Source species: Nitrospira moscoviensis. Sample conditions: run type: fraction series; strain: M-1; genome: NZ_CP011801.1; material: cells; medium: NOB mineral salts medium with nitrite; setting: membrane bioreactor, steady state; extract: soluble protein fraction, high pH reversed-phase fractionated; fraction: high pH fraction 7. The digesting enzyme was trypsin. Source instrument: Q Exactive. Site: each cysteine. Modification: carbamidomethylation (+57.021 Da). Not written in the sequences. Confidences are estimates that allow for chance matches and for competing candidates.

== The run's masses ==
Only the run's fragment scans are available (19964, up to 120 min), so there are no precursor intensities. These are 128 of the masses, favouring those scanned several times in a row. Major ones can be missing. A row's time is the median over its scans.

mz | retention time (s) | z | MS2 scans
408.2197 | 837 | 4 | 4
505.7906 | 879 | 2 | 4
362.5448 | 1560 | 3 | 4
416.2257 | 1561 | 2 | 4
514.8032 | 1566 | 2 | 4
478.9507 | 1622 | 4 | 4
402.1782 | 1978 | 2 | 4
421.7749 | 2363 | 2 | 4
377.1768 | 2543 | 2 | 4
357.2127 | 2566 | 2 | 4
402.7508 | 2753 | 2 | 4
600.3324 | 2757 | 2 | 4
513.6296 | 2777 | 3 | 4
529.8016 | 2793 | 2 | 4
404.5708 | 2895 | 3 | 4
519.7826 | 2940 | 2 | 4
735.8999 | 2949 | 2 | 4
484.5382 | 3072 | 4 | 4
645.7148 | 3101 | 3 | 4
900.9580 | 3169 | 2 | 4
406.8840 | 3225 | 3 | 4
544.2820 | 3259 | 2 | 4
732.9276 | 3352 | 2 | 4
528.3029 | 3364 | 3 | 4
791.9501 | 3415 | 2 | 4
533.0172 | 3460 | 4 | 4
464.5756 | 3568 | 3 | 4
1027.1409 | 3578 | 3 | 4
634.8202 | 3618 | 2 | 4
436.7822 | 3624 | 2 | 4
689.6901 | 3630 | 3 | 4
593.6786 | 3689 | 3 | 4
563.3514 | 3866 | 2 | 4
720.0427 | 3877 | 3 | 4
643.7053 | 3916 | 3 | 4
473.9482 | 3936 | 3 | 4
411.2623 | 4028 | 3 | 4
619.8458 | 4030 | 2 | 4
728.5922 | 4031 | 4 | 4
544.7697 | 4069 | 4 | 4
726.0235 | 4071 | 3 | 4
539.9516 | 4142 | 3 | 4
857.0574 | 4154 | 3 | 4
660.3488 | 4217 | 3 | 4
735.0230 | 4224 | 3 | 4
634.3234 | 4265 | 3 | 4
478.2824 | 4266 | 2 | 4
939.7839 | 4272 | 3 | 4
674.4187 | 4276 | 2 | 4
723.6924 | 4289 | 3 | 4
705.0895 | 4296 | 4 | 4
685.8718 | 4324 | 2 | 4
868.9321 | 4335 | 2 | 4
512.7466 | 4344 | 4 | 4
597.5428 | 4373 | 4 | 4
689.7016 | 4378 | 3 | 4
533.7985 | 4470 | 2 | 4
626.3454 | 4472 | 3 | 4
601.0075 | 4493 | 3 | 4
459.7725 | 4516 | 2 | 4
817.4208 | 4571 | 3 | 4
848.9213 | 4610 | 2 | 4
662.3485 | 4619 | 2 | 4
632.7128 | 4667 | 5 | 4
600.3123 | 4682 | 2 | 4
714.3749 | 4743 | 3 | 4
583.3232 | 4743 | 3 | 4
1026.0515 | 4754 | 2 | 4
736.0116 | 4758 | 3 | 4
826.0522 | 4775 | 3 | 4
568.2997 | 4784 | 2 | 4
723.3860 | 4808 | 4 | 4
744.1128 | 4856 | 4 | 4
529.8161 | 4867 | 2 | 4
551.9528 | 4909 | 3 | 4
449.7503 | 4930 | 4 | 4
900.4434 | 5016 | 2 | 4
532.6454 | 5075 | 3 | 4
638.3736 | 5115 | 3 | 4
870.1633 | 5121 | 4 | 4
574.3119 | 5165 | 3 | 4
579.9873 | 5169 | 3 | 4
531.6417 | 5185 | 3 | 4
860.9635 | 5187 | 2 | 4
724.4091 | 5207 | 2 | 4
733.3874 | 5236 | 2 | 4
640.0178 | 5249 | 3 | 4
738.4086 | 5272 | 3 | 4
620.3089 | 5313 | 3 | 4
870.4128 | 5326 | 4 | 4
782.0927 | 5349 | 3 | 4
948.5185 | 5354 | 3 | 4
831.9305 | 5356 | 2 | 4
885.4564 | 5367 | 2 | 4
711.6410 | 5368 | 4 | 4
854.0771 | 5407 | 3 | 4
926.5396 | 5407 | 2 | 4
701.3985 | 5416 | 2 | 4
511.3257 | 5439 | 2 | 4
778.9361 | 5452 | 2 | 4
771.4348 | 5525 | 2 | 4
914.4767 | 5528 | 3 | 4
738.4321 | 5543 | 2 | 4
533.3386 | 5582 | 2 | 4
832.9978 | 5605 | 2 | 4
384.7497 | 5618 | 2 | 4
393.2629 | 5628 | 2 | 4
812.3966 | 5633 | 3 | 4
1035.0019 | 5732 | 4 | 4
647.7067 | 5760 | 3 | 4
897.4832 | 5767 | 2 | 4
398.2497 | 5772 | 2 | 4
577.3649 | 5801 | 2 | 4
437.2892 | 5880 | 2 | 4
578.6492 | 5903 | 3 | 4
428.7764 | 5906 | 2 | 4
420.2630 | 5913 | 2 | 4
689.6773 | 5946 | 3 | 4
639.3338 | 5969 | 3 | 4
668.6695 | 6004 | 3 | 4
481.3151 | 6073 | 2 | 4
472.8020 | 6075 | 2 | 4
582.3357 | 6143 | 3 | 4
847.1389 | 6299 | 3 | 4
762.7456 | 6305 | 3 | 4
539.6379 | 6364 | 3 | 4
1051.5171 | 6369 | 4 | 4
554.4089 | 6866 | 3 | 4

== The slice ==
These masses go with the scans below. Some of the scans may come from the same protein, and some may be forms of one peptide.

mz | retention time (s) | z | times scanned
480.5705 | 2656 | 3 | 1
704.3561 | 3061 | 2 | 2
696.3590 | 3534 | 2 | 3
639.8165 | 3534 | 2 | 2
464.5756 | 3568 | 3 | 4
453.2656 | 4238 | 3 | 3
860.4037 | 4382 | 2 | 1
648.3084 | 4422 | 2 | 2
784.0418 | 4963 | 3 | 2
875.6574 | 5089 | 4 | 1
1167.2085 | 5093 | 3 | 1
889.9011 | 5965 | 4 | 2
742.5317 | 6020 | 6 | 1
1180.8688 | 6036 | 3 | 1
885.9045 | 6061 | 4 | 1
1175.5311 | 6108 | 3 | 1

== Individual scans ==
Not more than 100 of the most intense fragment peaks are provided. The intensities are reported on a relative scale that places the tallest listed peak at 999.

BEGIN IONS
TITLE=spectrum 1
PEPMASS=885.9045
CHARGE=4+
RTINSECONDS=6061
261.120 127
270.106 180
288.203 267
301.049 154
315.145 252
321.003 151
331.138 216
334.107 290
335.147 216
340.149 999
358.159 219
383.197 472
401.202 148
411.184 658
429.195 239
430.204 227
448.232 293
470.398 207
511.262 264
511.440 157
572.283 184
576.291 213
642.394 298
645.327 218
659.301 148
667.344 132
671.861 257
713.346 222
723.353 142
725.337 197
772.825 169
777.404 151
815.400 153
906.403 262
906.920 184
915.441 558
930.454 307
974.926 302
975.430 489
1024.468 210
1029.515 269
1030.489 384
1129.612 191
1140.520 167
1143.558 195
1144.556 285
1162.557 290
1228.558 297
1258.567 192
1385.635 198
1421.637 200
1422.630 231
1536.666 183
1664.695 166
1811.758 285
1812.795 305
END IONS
Peptide call: EIDAMPVWQM(ox)YLVHFQDYDLDTTHQICR
Probability correct: 85%
Other candidates: EIDAM(ox)PVWQMYLVHFQDYDLDTTHQICR 15%
The site of the modification is ambiguous.
From: Putative Nitrite oxidoreductase, alpha subunit (NITMOv2_4538, A0A0K2GJY5)
Fragment annotation under the best match: {"340.149": "b3-H2O", "411.184": "b4-H2O", "915.441": "y7", "975.430": "y15(2+) isotope", "1030.489": "y8", "974.926": "y15(2+)", "448.232": "y3", "1162.557": "y18(2+)", "511.262": "int. PVWQ", "906.403": "y14(2+)", "315.145": "int. WQ", "429.195": "b4", "1422.630": "y11 isotope", "713.346": "y5", "358.159": "b3", "335.147": "y2", "576.291": "y4", "1024.468": "y16(2+)", "1421.637": "y11", "1143.558": "y9", "1258.567": "y10", "572.283": "y9(2+)", "1536.666": "y12", "401.202": "a4"}

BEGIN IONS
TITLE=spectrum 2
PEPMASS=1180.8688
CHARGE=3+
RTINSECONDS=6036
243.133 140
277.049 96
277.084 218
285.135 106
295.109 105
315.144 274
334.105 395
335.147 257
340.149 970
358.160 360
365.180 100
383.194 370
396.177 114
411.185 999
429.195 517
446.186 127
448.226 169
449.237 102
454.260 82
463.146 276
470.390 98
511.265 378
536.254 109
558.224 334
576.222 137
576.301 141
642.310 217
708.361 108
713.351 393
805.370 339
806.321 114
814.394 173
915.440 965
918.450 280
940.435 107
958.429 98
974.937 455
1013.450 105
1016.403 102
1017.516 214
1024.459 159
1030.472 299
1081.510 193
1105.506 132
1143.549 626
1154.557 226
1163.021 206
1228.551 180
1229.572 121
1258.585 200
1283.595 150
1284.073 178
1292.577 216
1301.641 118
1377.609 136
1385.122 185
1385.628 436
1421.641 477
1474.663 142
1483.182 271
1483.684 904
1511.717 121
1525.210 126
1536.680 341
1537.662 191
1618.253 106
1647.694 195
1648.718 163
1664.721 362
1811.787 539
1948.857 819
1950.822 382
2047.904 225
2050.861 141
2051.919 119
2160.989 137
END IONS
The same neutral mass as scan 1, at another charge and at about the same time. A modification may sit on another residue here, which would move the fragments between the two sites. The peaks in common include that scan's y7, y8, y9, y10, y11, y12, y15(2+) and y16(2+).
Peptide call: EIDAM(ox)PVWQMYLVHFQDYDLDTTHQICR
Probability correct: 99%
From: Putative Nitrite oxidoreductase, alpha subunit (NITMOv2_4538, A0A0K2GJY5)
Fragment annotation: {"411.185": "b4-H2O", "340.149": "b3-H2O", "915.440": "y7", "1483.684": "b24(2+) isotope", "1948.857": "y15", "1143.549": "y9", "1811.787": "y14", "429.195": "b4", "1421.641": "y11", "974.937": "y15(2+)", "1385.628": "y21(2+) isotope", "334.105": "int. DAM(ox)", "713.351": "y5", "511.265": "int. PVWQ", "1664.721": "y13", "358.160": "b3", "1536.680": "y12", "805.370": "int. PVWQMY", "558.224": "b5-H2O", "1030.472": "y8", "315.144": "int. WQ", "1483.182": "b24(2+)", "335.147": "y2", "2047.904": "y16", "1258.585": "y10", "1647.694": "y13-NH3", "1385.122": "y21(2+)", "814.394": "y6", "448.226": "y3", "1024.459": "y16(2+)", "1283.595": "y20-NH3(2+)", "1474.663": "b24-NH3(2+)", "576.301": "y4", "243.133": "b2", "576.222": "b5", "2160.989": "y17", "446.186": "int. WQM", "536.254": "int. QMYL", "940.435": "b8-H2O", "285.135": "int. HF", "295.109": "int. MY", "1013.450": "y8-NH3", "958.429": "b8"}

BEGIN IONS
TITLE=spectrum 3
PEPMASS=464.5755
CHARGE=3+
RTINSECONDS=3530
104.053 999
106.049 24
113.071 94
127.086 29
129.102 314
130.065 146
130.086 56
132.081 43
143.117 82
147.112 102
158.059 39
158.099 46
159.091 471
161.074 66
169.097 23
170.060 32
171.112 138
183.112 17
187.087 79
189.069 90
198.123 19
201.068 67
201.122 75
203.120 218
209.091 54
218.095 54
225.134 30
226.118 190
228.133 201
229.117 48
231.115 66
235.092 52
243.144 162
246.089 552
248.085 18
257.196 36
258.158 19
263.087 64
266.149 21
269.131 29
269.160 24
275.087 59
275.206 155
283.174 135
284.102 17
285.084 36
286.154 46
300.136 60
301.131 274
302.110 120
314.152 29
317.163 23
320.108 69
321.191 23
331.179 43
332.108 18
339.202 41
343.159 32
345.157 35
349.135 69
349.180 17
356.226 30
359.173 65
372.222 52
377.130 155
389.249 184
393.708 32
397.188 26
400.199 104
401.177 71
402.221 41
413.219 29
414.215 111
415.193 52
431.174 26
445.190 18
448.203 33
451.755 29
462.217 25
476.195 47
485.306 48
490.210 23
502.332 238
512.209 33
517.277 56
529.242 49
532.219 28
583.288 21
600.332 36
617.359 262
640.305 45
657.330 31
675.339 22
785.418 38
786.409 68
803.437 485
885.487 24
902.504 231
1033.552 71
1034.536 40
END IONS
Peptide call: LGGMMVWDLNKK
Probability correct: 99%
From: Putative Nitrite oxidoreductase, alpha subunit (NITMOv2_4538, A0A0K2GJY5)
Fragment annotation: {"104.053": "immonium M", "246.089": "int. GGM", "803.437": "y6", "159.091": "immonium W", "129.102": "y1-H2O", "617.359": "y5", "502.332": "y4", "902.504": "y7", "203.120": "int. MV-CO", "228.133": "b3", "389.249": "y3", "243.144": "int. NK", "377.130": "int. GGMM", "275.206": "y2", "171.112": "b2", "302.110": "int. WD", "147.112": "y1", "189.069": "int. GM", "143.117": "a2", "201.122": "int. DL-CO", "1033.552": "y8", "401.177": "int. VWD", "320.108": "int. GMM", "786.409": "y6-NH3", "231.115": "int. MV", "161.074": "int. GM-CO", "359.173": "b4", "263.087": "int. MM", "517.277": "y8(2+)", "130.086": "y1-NH3", "415.193": "int. WDL", "372.222": "y3-NH3", "235.092": "int. MM-CO", "485.306": "y4-NH3", "229.117": "int. DL", "286.154": "int. VW", "331.179": "a4", "402.221": "y6(2+)", "600.332": "y5-NH3", "257.196": "y2-H2O", "343.159": "int. DLN", "393.708": "y6-NH3(2+)", "356.226": "int. LNK", "451.755": "y7(2+)", "532.219": "int. MVWD", "462.217": "a5", "885.487": "y7-NH3", "490.210": "b5", "258.158": "int. VW-CO"}

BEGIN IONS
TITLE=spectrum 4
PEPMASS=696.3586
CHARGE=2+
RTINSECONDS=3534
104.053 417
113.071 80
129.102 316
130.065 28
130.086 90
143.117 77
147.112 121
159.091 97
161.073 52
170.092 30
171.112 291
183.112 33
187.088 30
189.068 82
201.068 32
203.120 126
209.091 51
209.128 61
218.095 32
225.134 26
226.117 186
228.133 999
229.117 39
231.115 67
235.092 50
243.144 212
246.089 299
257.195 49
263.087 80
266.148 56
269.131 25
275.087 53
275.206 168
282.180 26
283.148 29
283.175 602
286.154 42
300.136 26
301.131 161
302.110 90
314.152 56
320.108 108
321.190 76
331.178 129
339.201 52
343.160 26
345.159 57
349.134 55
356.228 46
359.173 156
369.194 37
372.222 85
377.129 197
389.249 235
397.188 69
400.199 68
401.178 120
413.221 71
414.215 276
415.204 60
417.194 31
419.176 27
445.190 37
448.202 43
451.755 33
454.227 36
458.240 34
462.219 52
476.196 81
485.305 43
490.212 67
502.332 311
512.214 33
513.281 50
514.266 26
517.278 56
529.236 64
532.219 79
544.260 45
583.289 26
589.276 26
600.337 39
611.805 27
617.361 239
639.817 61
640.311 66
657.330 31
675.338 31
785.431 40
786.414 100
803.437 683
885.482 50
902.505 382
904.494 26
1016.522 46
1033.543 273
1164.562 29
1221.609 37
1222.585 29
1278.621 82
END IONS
The same neutral mass as scan 3, at another charge and at about the same time. The peaks in common include that scan's y3, y4, y5, y6, y7, y7(2+), y8 and y8(2+).
Peptide call: LGGMMVWDLNKK
Probability correct: 99%
From: Putative Nitrite oxidoreductase, alpha subunit (NITMOv2_4538, A0A0K2GJY5)
Fragment annotation: {"228.133": "b3", "803.437": "y6", "104.053": "immonium M", "902.505": "y7", "129.102": "y1-H2O", "502.332": "y4", "246.089": "int. GGM", "171.112": "b2", "1033.543": "y8", "617.361": "y5", "389.249": "y3", "243.144": "int. NK", "377.129": "int. GGMM", "275.206": "y2", "359.173": "b4", "331.178": "a4", "203.120": "int. MV-CO", "147.112": "y1", "401.178": "int. VWD", "320.108": "int. GMM", "786.414": "y6-NH3", "159.091": "immonium W", "130.086": "y1-NH3", "302.110": "int. WD", "372.222": "y3-NH3", "189.068": "int. GM", "1278.621": "y11", "263.087": "int. MM", "532.219": "int. MVWD", "143.117": "a2", "490.212": "b5", "231.115": "int. MV", "529.236": "int. WDLN", "639.817": "y11(2+)", "517.278": "y8(2+)", "161.073": "int. GM-CO", "462.219": "a5", "885.482": "y7-NH3", "235.092": "int. MM-CO", "257.195": "y2-H2O", "356.228": "int. LNK", "1016.522": "y8-NH3", "485.305": "y4-NH3", "286.154": "int. VW", "785.431": "y6-H2O", "600.337": "y5-NH3", "229.117": "int. DL", "1221.609": "y10", "451.755": "y7(2+)", "417.194": "int. MVW", "419.176": "int. GMMV", "589.276": "b6", "514.266": "int. VWDL", "343.160": "int. DLN"}

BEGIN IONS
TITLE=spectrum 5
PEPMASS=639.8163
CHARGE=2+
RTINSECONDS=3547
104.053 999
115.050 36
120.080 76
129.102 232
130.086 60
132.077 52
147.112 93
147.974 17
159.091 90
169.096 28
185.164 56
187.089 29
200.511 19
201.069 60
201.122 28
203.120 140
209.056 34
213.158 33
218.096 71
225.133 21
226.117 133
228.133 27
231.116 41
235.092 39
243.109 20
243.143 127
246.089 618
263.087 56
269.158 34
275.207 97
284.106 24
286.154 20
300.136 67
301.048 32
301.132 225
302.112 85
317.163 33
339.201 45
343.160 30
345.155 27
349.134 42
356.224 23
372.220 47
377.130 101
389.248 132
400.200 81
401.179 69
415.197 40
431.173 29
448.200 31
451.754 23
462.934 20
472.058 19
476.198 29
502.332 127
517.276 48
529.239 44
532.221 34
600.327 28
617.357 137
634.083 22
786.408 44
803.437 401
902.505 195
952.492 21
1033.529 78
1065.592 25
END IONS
Against scan 4, this peptide measures about 113.08 Da lighter. Recurring here: scan 4's y2, y3, y4, y5, y6, y7, y7(2+) and y8(2+). Moved by the same mass: that scan's b3 to 115.050 (b2 here), b4 to 246.089 (b3 here), b5 to 377.130 (b4 here), b6 to 476.198 (b5 here).
Peptide call: GGMMVWDLNKK
Probability correct: 99%
From: Putative Nitrite oxidoreductase, alpha subunit (NITMOv2_4538, A0A0K2GJY5)
Fragment annotation: {"104.053": "immonium M", "246.089": "b3", "803.437": "y6", "129.102": "y1-H2O", "902.505": "y7", "203.120": "int. MV-CO", "617.357": "y5", "389.248": "y3", "502.332": "y4", "243.143": "int. NK", "377.130": "b4", "275.207": "y2", "147.112": "y1", "159.091": "immonium W", "302.112": "int. WD", "218.096": "a3", "401.179": "int. VWD", "130.086": "y1-NH3", "263.087": "int. MM", "517.276": "y8(2+)", "372.220": "y3-NH3", "786.408": "y6-NH3", "529.239": "int. WDLN", "349.134": "a4", "231.116": "int. MV", "415.197": "int. WDL", "235.092": "int. MM-CO", "115.050": "b2", "532.221": "int. MVWD", "448.200": "a5", "343.160": "int. DLN", "476.198": "b5", "600.327": "y5-NH3", "228.133": "int. LN", "451.754": "y7(2+)", "356.224": "int. LNK", "286.154": "int. VW"}

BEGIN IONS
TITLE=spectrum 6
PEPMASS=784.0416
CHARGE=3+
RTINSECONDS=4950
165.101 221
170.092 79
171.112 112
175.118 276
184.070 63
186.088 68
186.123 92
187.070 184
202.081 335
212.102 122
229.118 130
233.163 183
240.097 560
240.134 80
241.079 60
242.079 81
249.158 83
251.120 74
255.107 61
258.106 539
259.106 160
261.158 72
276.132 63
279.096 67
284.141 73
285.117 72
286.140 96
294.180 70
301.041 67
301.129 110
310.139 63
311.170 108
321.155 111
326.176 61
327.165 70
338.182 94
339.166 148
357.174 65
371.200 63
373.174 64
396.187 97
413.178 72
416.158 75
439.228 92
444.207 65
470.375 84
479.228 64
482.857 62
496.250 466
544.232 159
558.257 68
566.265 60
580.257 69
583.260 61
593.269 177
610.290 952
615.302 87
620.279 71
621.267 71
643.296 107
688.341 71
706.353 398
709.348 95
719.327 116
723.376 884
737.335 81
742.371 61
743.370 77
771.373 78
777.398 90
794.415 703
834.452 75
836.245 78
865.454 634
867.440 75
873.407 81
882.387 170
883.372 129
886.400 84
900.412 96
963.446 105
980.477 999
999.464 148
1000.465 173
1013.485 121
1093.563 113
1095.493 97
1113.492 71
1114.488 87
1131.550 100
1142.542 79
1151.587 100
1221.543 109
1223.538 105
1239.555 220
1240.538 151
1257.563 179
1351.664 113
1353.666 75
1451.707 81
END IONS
Peptide call: EQVGWHYVNSGIDAALNGTYR
Probability correct: 99%
From: Putative Nitrite oxidoreductase, alpha subunit (NITMOv2_4538, A0A0K2GJY5)
Fragment annotation: {"980.477": "y9", "610.290": "y5", "723.376": "y6", "794.415": "y7", "865.454": "y8", "240.097": "b2-H2O", "258.106": "b2", "496.250": "y4", "706.353": "y6-NH3", "202.081": "int. NS", "175.118": "y1", "1239.555": "b11-H2O", "187.070": "int. DA", "1257.563": "b11", "593.269": "y5-NH3", "1000.465": "b8 isotope", "882.387": "b7-H2O", "544.232": "int. GWHY", "1240.538": "b11-NH3", "339.166": "b3-H2O", "999.464": "b8", "229.118": "int. ID", "883.372": "b7-NH3", "719.327": "b6-H2O", "1093.563": "y10", "1351.664": "y13", "171.112": "int. GI", "321.155": "y2-NH3", "301.129": "int. HY", "963.446": "y9-NH3", "396.187": "b4-H2O", "1095.493": "b9-H2O", "286.140": "int. GID", "338.182": "y2", "439.228": "y3", "777.398": "y7-NH3", "1114.488": "b9 isotope", "737.335": "b6", "1113.492": "b9", "620.279": "b11-H2O(2+)", "357.174": "b3", "479.228": "y4-NH3", "184.070": "int. NS-H2O", "241.079": "b2-NH3"}

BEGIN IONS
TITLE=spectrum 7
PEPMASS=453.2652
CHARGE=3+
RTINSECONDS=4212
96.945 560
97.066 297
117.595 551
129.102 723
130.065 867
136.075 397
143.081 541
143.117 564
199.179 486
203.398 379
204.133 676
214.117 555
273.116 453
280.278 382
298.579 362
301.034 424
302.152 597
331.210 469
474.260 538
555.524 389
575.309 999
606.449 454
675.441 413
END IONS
Peptide call: AAAMVLIITGNVGK
Probability correct: 90%
From: Putative Nitrite oxidoreductase, alpha subunit (NITMOv2_4538, A0A0K2GJY5)
Fragment annotation: {"575.309": "y6", "129.102": "y1-H2O", "204.133": "y2", "302.152": "int. AMV", "214.117": "b3", "143.081": "b2", "474.260": "y5", "273.116": "int. TGN"}

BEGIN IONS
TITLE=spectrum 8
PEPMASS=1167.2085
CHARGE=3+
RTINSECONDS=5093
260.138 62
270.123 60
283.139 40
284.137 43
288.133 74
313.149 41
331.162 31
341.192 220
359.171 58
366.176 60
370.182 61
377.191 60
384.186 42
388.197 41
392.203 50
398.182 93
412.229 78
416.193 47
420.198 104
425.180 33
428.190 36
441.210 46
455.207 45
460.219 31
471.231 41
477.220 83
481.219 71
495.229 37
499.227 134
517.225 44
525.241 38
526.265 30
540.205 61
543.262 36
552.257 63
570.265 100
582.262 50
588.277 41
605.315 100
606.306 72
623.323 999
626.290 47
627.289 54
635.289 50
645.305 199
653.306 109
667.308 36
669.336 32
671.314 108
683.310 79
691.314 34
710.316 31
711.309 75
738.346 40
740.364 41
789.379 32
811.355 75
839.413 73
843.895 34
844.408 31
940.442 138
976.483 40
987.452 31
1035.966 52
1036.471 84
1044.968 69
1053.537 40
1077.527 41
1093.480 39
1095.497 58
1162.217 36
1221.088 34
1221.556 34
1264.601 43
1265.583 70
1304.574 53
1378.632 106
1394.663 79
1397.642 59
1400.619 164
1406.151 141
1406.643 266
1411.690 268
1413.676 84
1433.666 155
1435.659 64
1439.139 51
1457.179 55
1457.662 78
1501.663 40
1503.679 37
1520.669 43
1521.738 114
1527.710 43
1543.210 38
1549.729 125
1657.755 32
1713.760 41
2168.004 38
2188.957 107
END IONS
Peptide call: no reliable match

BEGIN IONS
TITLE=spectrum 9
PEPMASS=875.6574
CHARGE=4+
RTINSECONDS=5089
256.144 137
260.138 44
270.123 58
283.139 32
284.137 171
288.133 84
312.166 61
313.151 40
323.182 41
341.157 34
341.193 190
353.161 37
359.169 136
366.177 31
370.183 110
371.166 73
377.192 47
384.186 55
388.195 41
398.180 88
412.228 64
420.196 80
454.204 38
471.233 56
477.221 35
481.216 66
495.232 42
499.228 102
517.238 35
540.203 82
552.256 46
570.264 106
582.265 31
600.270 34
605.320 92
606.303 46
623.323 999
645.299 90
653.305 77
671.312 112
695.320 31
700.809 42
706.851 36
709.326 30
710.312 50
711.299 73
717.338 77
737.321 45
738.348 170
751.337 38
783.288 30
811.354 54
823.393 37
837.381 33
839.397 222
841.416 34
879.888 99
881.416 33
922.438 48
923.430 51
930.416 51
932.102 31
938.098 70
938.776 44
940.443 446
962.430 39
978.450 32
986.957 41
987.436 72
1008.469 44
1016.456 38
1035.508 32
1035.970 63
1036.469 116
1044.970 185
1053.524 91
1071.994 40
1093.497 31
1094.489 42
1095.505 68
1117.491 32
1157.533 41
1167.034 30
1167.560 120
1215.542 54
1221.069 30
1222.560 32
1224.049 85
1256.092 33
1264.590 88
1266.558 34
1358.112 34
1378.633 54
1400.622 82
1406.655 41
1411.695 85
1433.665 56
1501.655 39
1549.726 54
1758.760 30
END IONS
Peptide call: AGTWTATPWSGAGLAVHTGEDPFNITTDPNAHGK, carrying a sodium ion in place of a proton (+21.982 Da) at an undetermined site
Probability correct: 20%
Other candidates: AGTWTATPWSGAGIAVHTGEDPFNITTDPNAHGK, carrying a sodium ion in place of a proton (+21.982 Da) at an undetermined site 20%
These differ only by I and L, which have the same mass.
From: Putative Nitrite oxidoreductase, alpha subunit (NITMOv2_4538, A0A0K2GJY5), if the peptide is right
Fragment annotation under the best match: {"623.323": "y6", "940.443": "y9", "839.397": "y8", "341.193": "y3", "1044.970": "b21(2+)", "284.137": "int. PW", "738.348": "y7", "256.144": "int. PW-CO", "359.169": "int. WTA", "1167.560": "y11", "1036.469": "y19(2+)", "671.312": "b7-H2O", "570.264": "b6-H2O", "499.228": "b5-H2O", "1053.524": "y10", "398.180": "b4-H2O", "1264.590": "y25(2+)", "1411.695": "y13", "1224.049": "b24(2+)", "288.133": "int. TW", "420.196": "y8(2+)", "412.228": "y4", "1035.970": "b21-H2O(2+)", "312.166": "y6(2+)", "270.123": "int. TW-H2O", "471.233": "y13(3+)", "1215.542": "b24-NH3(2+)", "923.430": "y9-NH3", "922.438": "y9-H2O", "606.303": "y6-NH3", "260.138": "int. TW-CO", "323.182": "y3-H2O", "1071.994": "y20(2+)", "517.238": "b5", "477.221": "int. PNAHG", "341.157": "int. WTA-H2O", "1256.092": "y25-NH3(2+)", "978.450": "b20-H2O(2+)", "283.139": "int. PNA", "1035.508": "y10-H2O", "1093.497": "b22(2+)", "1167.034": "b23(2+)", "1221.069": "y24(2+)"}

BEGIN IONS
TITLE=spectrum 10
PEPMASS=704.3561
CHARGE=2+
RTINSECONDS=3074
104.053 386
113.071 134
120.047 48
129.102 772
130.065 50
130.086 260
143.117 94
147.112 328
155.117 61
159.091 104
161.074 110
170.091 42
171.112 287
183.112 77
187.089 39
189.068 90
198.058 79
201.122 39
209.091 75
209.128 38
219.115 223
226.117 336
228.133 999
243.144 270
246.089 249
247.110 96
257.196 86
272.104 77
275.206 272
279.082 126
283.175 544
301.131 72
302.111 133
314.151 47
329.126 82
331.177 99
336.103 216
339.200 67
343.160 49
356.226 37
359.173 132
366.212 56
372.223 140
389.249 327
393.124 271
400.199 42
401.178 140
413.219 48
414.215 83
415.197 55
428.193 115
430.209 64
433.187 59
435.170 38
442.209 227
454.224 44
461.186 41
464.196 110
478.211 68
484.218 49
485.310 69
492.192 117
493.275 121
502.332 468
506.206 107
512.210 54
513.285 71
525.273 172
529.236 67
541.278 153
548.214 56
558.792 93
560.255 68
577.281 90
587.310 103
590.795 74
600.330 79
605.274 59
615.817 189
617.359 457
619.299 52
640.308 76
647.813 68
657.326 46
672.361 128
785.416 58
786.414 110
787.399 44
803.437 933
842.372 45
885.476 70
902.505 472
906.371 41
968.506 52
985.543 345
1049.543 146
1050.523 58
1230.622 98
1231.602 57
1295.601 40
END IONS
Compared with scan 3, this peptide measures about 15.99 Da heavier. The peaks in common include scan 3's b4, y1, y2, y3, y4, y5, y6 and y7. Moved by the same mass, divided by the ion's charge: scan 3's b5 to 506.206, y8 to 1049.543, y8(2+) to 525.273.
Peptide call: LGGMM(ox)VWDLNKK
Probability correct: 99%
From: Putative Nitrite oxidoreductase, alpha subunit (NITMOv2_4538, A0A0K2GJY5)
Fragment annotation: {"228.133": "b3", "803.437": "y6", "129.102": "y1-H2O", "902.505": "y7", "502.332": "y4", "617.359": "y5", "104.053": "immonium M", "985.543": "y8-CH4SO", "147.112": "y1", "389.249": "y3", "171.112": "b2", "275.206": "y2", "393.124": "int. GGMM(ox)", "243.144": "int. NK", "130.086": "y1-NH3", "246.089": "int. GGM", "442.209": "b5-CH4SO", "219.115": "int. M(ox)V-CO", "336.103": "int. GMM(ox)", "615.817": "y11-CH4SO(2+)", "525.273": "y8(2+)", "541.278": "b6-CH4SO", "1049.543": "y8", "372.223": "y3-NH3", "401.178": "int. VWD", "302.111": "int. WD", "359.173": "b4", "672.361": "precursor-CH4SO(2+)", "279.082": "int. MM(ox)", "493.275": "y8-CH4SO(2+)", "161.074": "int. GM-CO", "786.414": "y6-NH3", "506.206": "b5", "159.091": "immonium W", "331.177": "a4", "1230.622": "y11-CH4SO", "247.110": "int. M(ox)V", "143.117": "a2", "558.792": "y9-CH4SO(2+)", "577.281": "a6", "189.068": "int. GM", "257.196": "y2-H2O", "600.330": "y5-NH3", "590.795": "y9(2+)", "885.476": "y7-NH3", "485.310": "y4-NH3", "647.813": "y11(2+)", "478.211": "a5", "529.236": "int. WDLN", "433.187": "int. M(ox)VW", "605.274": "b6", "548.214": "int. M(ox)VWD", "415.197": "int. WDL", "619.299": "y10(2+)", "343.160": "int. DLN", "435.170": "int. GMM(ox)V", "356.226": "int. LNK"}

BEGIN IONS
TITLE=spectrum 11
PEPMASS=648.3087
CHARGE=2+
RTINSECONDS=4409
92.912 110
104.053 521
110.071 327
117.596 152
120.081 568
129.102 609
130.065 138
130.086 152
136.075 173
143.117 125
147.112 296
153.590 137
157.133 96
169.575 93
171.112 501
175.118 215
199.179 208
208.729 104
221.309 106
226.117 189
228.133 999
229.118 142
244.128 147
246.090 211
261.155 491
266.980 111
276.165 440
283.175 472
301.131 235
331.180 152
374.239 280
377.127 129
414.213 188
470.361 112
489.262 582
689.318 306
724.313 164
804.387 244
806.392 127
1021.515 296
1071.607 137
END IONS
Compared with scan 10, the neutral mass is about 112.09 Da lighter. The peaks in common include scan 10's b2, b3 and y1.
Peptide call: LGGM(ox)M(ox)VWDLNK
Probability correct: 98%
From: Putative Nitrite oxidoreductase, alpha subunit (NITMOv2_4538, A0A0K2GJY5)
Fragment annotation: {"228.133": "b3", "129.102": "y1-H2O", "489.262": "y4", "104.053": "immonium M", "171.112": "b2", "261.155": "y2", "147.112": "y1", "374.239": "y3", "130.086": "y1-NH3", "244.128": "y2-NH3", "143.117": "a2"}

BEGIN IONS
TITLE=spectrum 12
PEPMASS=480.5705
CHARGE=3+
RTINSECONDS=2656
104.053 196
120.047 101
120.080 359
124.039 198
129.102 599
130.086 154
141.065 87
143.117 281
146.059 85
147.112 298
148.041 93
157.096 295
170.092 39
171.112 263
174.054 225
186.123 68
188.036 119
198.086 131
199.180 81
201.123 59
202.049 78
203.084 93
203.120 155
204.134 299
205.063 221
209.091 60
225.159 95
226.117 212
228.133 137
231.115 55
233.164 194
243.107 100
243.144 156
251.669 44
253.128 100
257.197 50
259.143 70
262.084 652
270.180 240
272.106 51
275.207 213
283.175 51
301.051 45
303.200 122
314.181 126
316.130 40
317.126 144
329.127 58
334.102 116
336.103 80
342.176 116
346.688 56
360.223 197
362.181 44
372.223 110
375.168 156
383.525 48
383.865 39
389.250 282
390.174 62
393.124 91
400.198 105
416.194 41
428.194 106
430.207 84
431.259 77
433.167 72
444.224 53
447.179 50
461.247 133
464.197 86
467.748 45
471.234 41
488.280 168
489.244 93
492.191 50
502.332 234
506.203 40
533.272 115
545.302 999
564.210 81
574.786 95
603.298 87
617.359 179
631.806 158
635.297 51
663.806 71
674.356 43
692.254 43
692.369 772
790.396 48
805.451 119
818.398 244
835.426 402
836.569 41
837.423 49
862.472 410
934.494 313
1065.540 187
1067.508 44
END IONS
Compared with scan 10, this peptide measures about 31.99 Da heavier. Recurring here: that scan's b2, b3, b5, y1, y2, y3, y4 and y5. Shifted by that mass, divided by the ion's charge: scan 10's y6 to 835.426, y7 to 934.494, y10(2+) to 635.297, y11(2+) to 663.806.
Peptide call: LGGM(ox)MVW(diox)DLNKK
Probability correct: 90%
From: Putative Nitrite oxidoreductase, alpha subunit (NITMOv2_4538, A0A0K2GJY5)
Fragment annotation: {"262.084": "int. GGM(ox)", "129.102": "y1-H2O", "835.426": "y6", "934.494": "y7", "147.112": "y1", "389.250": "y3", "143.117": "a2", "171.112": "b2", "818.398": "y6-NH3", "502.332": "y4", "275.207": "y2", "104.053": "immonium M", "1065.540": "y8", "617.359": "y5", "375.168": "b4", "130.086": "y1-NH3", "228.133": "b3", "533.272": "y8(2+)", "372.223": "y3-NH3", "393.124": "int. GGM(ox)M", "603.298": "y10-CH4SO(2+)", "564.210": "int. MVW(diox)D", "336.103": "int. GM(ox)M", "433.167": "int. VW(diox)D", "663.806": "y11(2+)", "635.297": "y10(2+)", "257.197": "y2-H2O", "467.748": "y7(2+)", "251.669": "y4(2+)", "506.203": "b5"}

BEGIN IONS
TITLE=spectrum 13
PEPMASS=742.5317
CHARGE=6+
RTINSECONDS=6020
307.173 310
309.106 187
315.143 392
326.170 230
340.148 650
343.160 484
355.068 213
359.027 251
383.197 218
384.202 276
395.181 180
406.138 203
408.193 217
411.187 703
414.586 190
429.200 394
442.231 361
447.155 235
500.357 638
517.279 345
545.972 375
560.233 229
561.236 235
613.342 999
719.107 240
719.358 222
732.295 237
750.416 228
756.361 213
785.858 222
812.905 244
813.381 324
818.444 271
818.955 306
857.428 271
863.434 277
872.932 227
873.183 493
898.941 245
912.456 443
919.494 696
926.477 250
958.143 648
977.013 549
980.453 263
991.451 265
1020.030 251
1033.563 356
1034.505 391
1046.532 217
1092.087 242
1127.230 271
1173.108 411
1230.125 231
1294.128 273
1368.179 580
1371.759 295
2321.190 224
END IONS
Peptide call: EIDAMPVWQMYLVHFQDYDLDTTHQICRTPKDLIVR as its M+3 isotope
Probability correct: 75%
Other candidates: EIDAMPVWQMYLVHFQ(deam)DYDLDTTHQICRTPKDLIVR as its M+2 isotope 10%
Either deamidation, or the instrument picked a heavier isotope.
From: Putative Nitrite oxidoreductase, alpha subunit (NITMOv2_4538, A0A0K2GJY5)
Fragment annotation under the best match: {"613.342": "y15(3+)", "411.187": "b4-H2O", "919.494": "y15(2+)", "340.148": "b3-H2O", "500.357": "y4", "977.013": "y16(2+)", "429.200": "b4", "545.972": "y13(3+)", "442.231": "int. TPKD", "1033.563": "y17(2+)", "384.202": "int. VHF", "1294.128": "y21(2+)", "818.444": "y13(2+)", "561.236": "b5 isotope", "1230.125": "y20(2+)", "560.233": "b5", "408.193": "int. MYL", "756.361": "b7"}

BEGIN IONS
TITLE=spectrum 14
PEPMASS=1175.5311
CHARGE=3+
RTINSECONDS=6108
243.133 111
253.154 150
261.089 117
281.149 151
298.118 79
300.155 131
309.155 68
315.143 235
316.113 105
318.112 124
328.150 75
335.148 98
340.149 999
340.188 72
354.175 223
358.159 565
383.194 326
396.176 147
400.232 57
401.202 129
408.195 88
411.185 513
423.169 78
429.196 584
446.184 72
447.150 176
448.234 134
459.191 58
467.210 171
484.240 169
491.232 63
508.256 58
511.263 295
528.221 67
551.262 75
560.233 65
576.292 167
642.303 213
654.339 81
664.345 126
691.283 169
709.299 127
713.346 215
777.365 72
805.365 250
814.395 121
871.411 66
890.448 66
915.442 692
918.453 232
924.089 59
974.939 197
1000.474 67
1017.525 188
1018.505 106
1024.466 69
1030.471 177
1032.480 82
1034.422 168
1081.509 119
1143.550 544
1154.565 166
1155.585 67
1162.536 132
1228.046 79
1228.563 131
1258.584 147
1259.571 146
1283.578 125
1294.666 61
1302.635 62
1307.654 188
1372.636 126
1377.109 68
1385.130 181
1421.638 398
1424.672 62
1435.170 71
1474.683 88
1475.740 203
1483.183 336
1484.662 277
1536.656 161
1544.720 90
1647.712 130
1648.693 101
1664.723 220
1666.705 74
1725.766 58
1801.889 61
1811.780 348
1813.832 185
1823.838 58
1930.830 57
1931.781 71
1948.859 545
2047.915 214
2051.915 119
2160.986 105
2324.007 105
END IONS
Relative to scan 2, the neutral mass is about 16.01 Da lighter. Recurring here: scan 2's y13, y14, y15, y15(2+), y16, y16(2+), y17 and y21(2+).
Peptide call: EIDAMPVWQMYLVHFQDYDLDTTHQICR
Probability correct: 99%
From: Putative Nitrite oxidoreductase, alpha subunit (NITMOv2_4538, A0A0K2GJY5)
Fragment annotation: {"340.149": "b3-H2O", "915.442": "y7", "429.196": "b4", "358.159": "b3", "1948.859": "y15", "1143.550": "y9", "411.185": "b4-H2O", "1421.638": "y11", "1811.780": "y14", "1483.183": "y23(2+)", "511.263": "int. PVWQ", "805.365": "int. PVWQMY", "315.143": "int. WQ", "1664.723": "y13", "713.346": "y5", "2047.915": "y16", "642.303": "int. PVWQM", "974.939": "y15(2+)", "1385.130": "y21(2+)", "1030.471": "y8", "576.292": "y4", "1536.656": "y12", "1258.584": "y10", "448.234": "y3", "1162.536": "y18(2+)", "300.155": "int. IDA", "1647.712": "y13-NH3", "401.202": "a4", "1283.578": "y20-NH3(2+)", "318.112": "int. DAM", "814.395": "y6", "243.133": "b2", "2160.986": "y17", "335.148": "y2", "408.195": "int. MYL", "1474.683": "y23-NH3(2+)", "1228.046": "y19(2+)", "423.169": "int. QMY", "446.184": "int. WQM", "1024.466": "y16(2+)", "528.221": "int. HFQD", "560.233": "b5", "1930.830": "y15-H2O"}

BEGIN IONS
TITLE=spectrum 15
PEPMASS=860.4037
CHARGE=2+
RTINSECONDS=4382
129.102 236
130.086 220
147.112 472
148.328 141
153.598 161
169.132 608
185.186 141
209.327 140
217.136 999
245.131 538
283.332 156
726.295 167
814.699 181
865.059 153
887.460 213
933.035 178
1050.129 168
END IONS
Peptide call: IMVDENMHDIDFLK
Probability correct: 60%
From: Putative Nitrite oxidoreductase, alpha subunit (NITMOv2_4538, A0A0K2GJY5), if the peptide is right
Fragment annotation: {"217.136": "a2", "245.131": "b2", "147.112": "y1", "129.102": "y1-H2O", "130.086": "y1-NH3", "887.460": "y7"}

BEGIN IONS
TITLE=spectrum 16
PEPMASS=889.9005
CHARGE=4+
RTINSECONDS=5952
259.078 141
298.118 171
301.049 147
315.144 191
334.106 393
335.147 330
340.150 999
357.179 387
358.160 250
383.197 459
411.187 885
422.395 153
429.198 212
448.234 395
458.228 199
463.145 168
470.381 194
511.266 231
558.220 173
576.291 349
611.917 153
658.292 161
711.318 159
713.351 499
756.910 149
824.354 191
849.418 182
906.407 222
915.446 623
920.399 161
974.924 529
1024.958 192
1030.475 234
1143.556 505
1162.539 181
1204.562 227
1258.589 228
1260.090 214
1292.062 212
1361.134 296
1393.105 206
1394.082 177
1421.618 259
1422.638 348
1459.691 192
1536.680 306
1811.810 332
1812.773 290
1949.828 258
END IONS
Compared with scan 1, this peptide measures about 15.98 Da heavier. The peaks in common include scan 1's y7, y8, y9, y10, y12, y14(2+), y15(2+) and y18(2+).
Peptide call: EIDAM(ox)PVWQM(ox)YLVHFQDYDLDTTHQICR
Probability correct: 99%
From: Putative Nitrite oxidoreductase, alpha subunit (NITMOv2_4538, A0A0K2GJY5)
Fragment annotation: {"340.150": "b3-H2O", "411.187": "b4-H2O", "915.446": "y7", "974.924": "y15(2+)", "1143.556": "y9", "713.351": "y5", "448.234": "y3", "334.106": "int. DAM(ox)", "357.179": "y5(2+)", "576.291": "y4", "1422.638": "b23(2+)", "1811.810": "y14", "335.147": "y2", "1536.680": "y12", "358.160": "b3", "1030.475": "y8", "511.266": "int. PVWQ", "1258.589": "y10", "906.407": "y14(2+)", "429.198": "b4", "458.228": "y7(2+)", "315.144": "int. WQ", "824.354": "y13-NH3(2+)", "1162.539": "y18(2+)", "558.220": "b5-H2O", "711.318": "y11(2+)"}

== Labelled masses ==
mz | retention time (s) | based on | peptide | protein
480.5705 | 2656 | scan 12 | LGGM(ox)MVW(diox)DLNKK | Putative Nitrite oxidoreductase, alpha subunit (A0A0K2GJY5)
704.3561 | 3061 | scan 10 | LGGMM(ox)VWDLNKK | Putative Nitrite oxidoreductase, alpha subunit (A0A0K2GJY5)
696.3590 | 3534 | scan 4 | LGGMMVWDLNKK | Putative Nitrite oxidoreductase, alpha subunit (A0A0K2GJY5)
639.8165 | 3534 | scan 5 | GGMMVWDLNKK | Putative Nitrite oxidoreductase, alpha subunit (A0A0K2GJY5)
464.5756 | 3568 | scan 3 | LGGMMVWDLNKK | Putative Nitrite oxidoreductase, alpha subunit (A0A0K2GJY5)
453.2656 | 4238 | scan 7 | AAAMVLIITGNVGK | Putative Nitrite oxidoreductase, alpha subunit (A0A0K2GJY5)
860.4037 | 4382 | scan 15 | IMVDENMHDIDFLK (uncertain) | Putative Nitrite oxidoreductase, alpha subunit (A0A0K2GJY5), if the peptide is right
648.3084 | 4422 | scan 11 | LGGM(ox)M(ox)VWDLNK | Putative Nitrite oxidoreductase, alpha subunit (A0A0K2GJY5)
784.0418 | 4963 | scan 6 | EQVGWHYVNSGIDAALNGTYR | Putative Nitrite oxidoreductase, alpha subunit (A0A0K2GJY5)
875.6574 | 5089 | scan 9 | AGTWTATPWSGAGLAVHTGEDPFNITTDPNAHGK, carrying a sodium ion in place of a proton (+21.982 Da) at an undetermined site (only a guess) | Putative Nitrite oxidoreductase, alpha subunit (A0A0K2GJY5), if the peptide is right
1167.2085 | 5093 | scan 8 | unknown | -
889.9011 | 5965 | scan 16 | EIDAM(ox)PVWQM(ox)YLVHFQDYDLDTTHQICR | Putative Nitrite oxidoreductase, alpha subunit (A0A0K2GJY5)
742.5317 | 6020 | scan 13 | EIDAMPVWQMYLVHFQDYDLDTTHQICRTPKDLIVR as its M+3 isotope (uncertain) | Putative Nitrite oxidoreductase, alpha subunit (A0A0K2GJY5)
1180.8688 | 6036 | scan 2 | EIDAM(ox)PVWQMYLVHFQDYDLDTTHQICR | Putative Nitrite oxidoreductase, alpha subunit (A0A0K2GJY5)
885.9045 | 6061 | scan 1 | EIDAMPVWQM(ox)YLVHFQDYDLDTTHQICR (site uncertain) | Putative Nitrite oxidoreductase, alpha subunit (A0A0K2GJY5)
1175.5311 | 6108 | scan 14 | EIDAMPVWQMYLVHFQDYDLDTTHQICR | Putative Nitrite oxidoreductase, alpha subunit (A0A0K2GJY5)

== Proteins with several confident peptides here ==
- Scans 1, 2, 3, 4, 5, 6, 7, 10, 11, 12, 13, 14 and 16: 7 peptides of Putative Nitrite oxidoreductase, alpha subunit (NITMOv2_4538, A0A0K2GJY5). These scans cover residues 429-440, 448-468, 476-511 and 542-555 of its 1145 residues. Scans 9 and 15 may belong here too.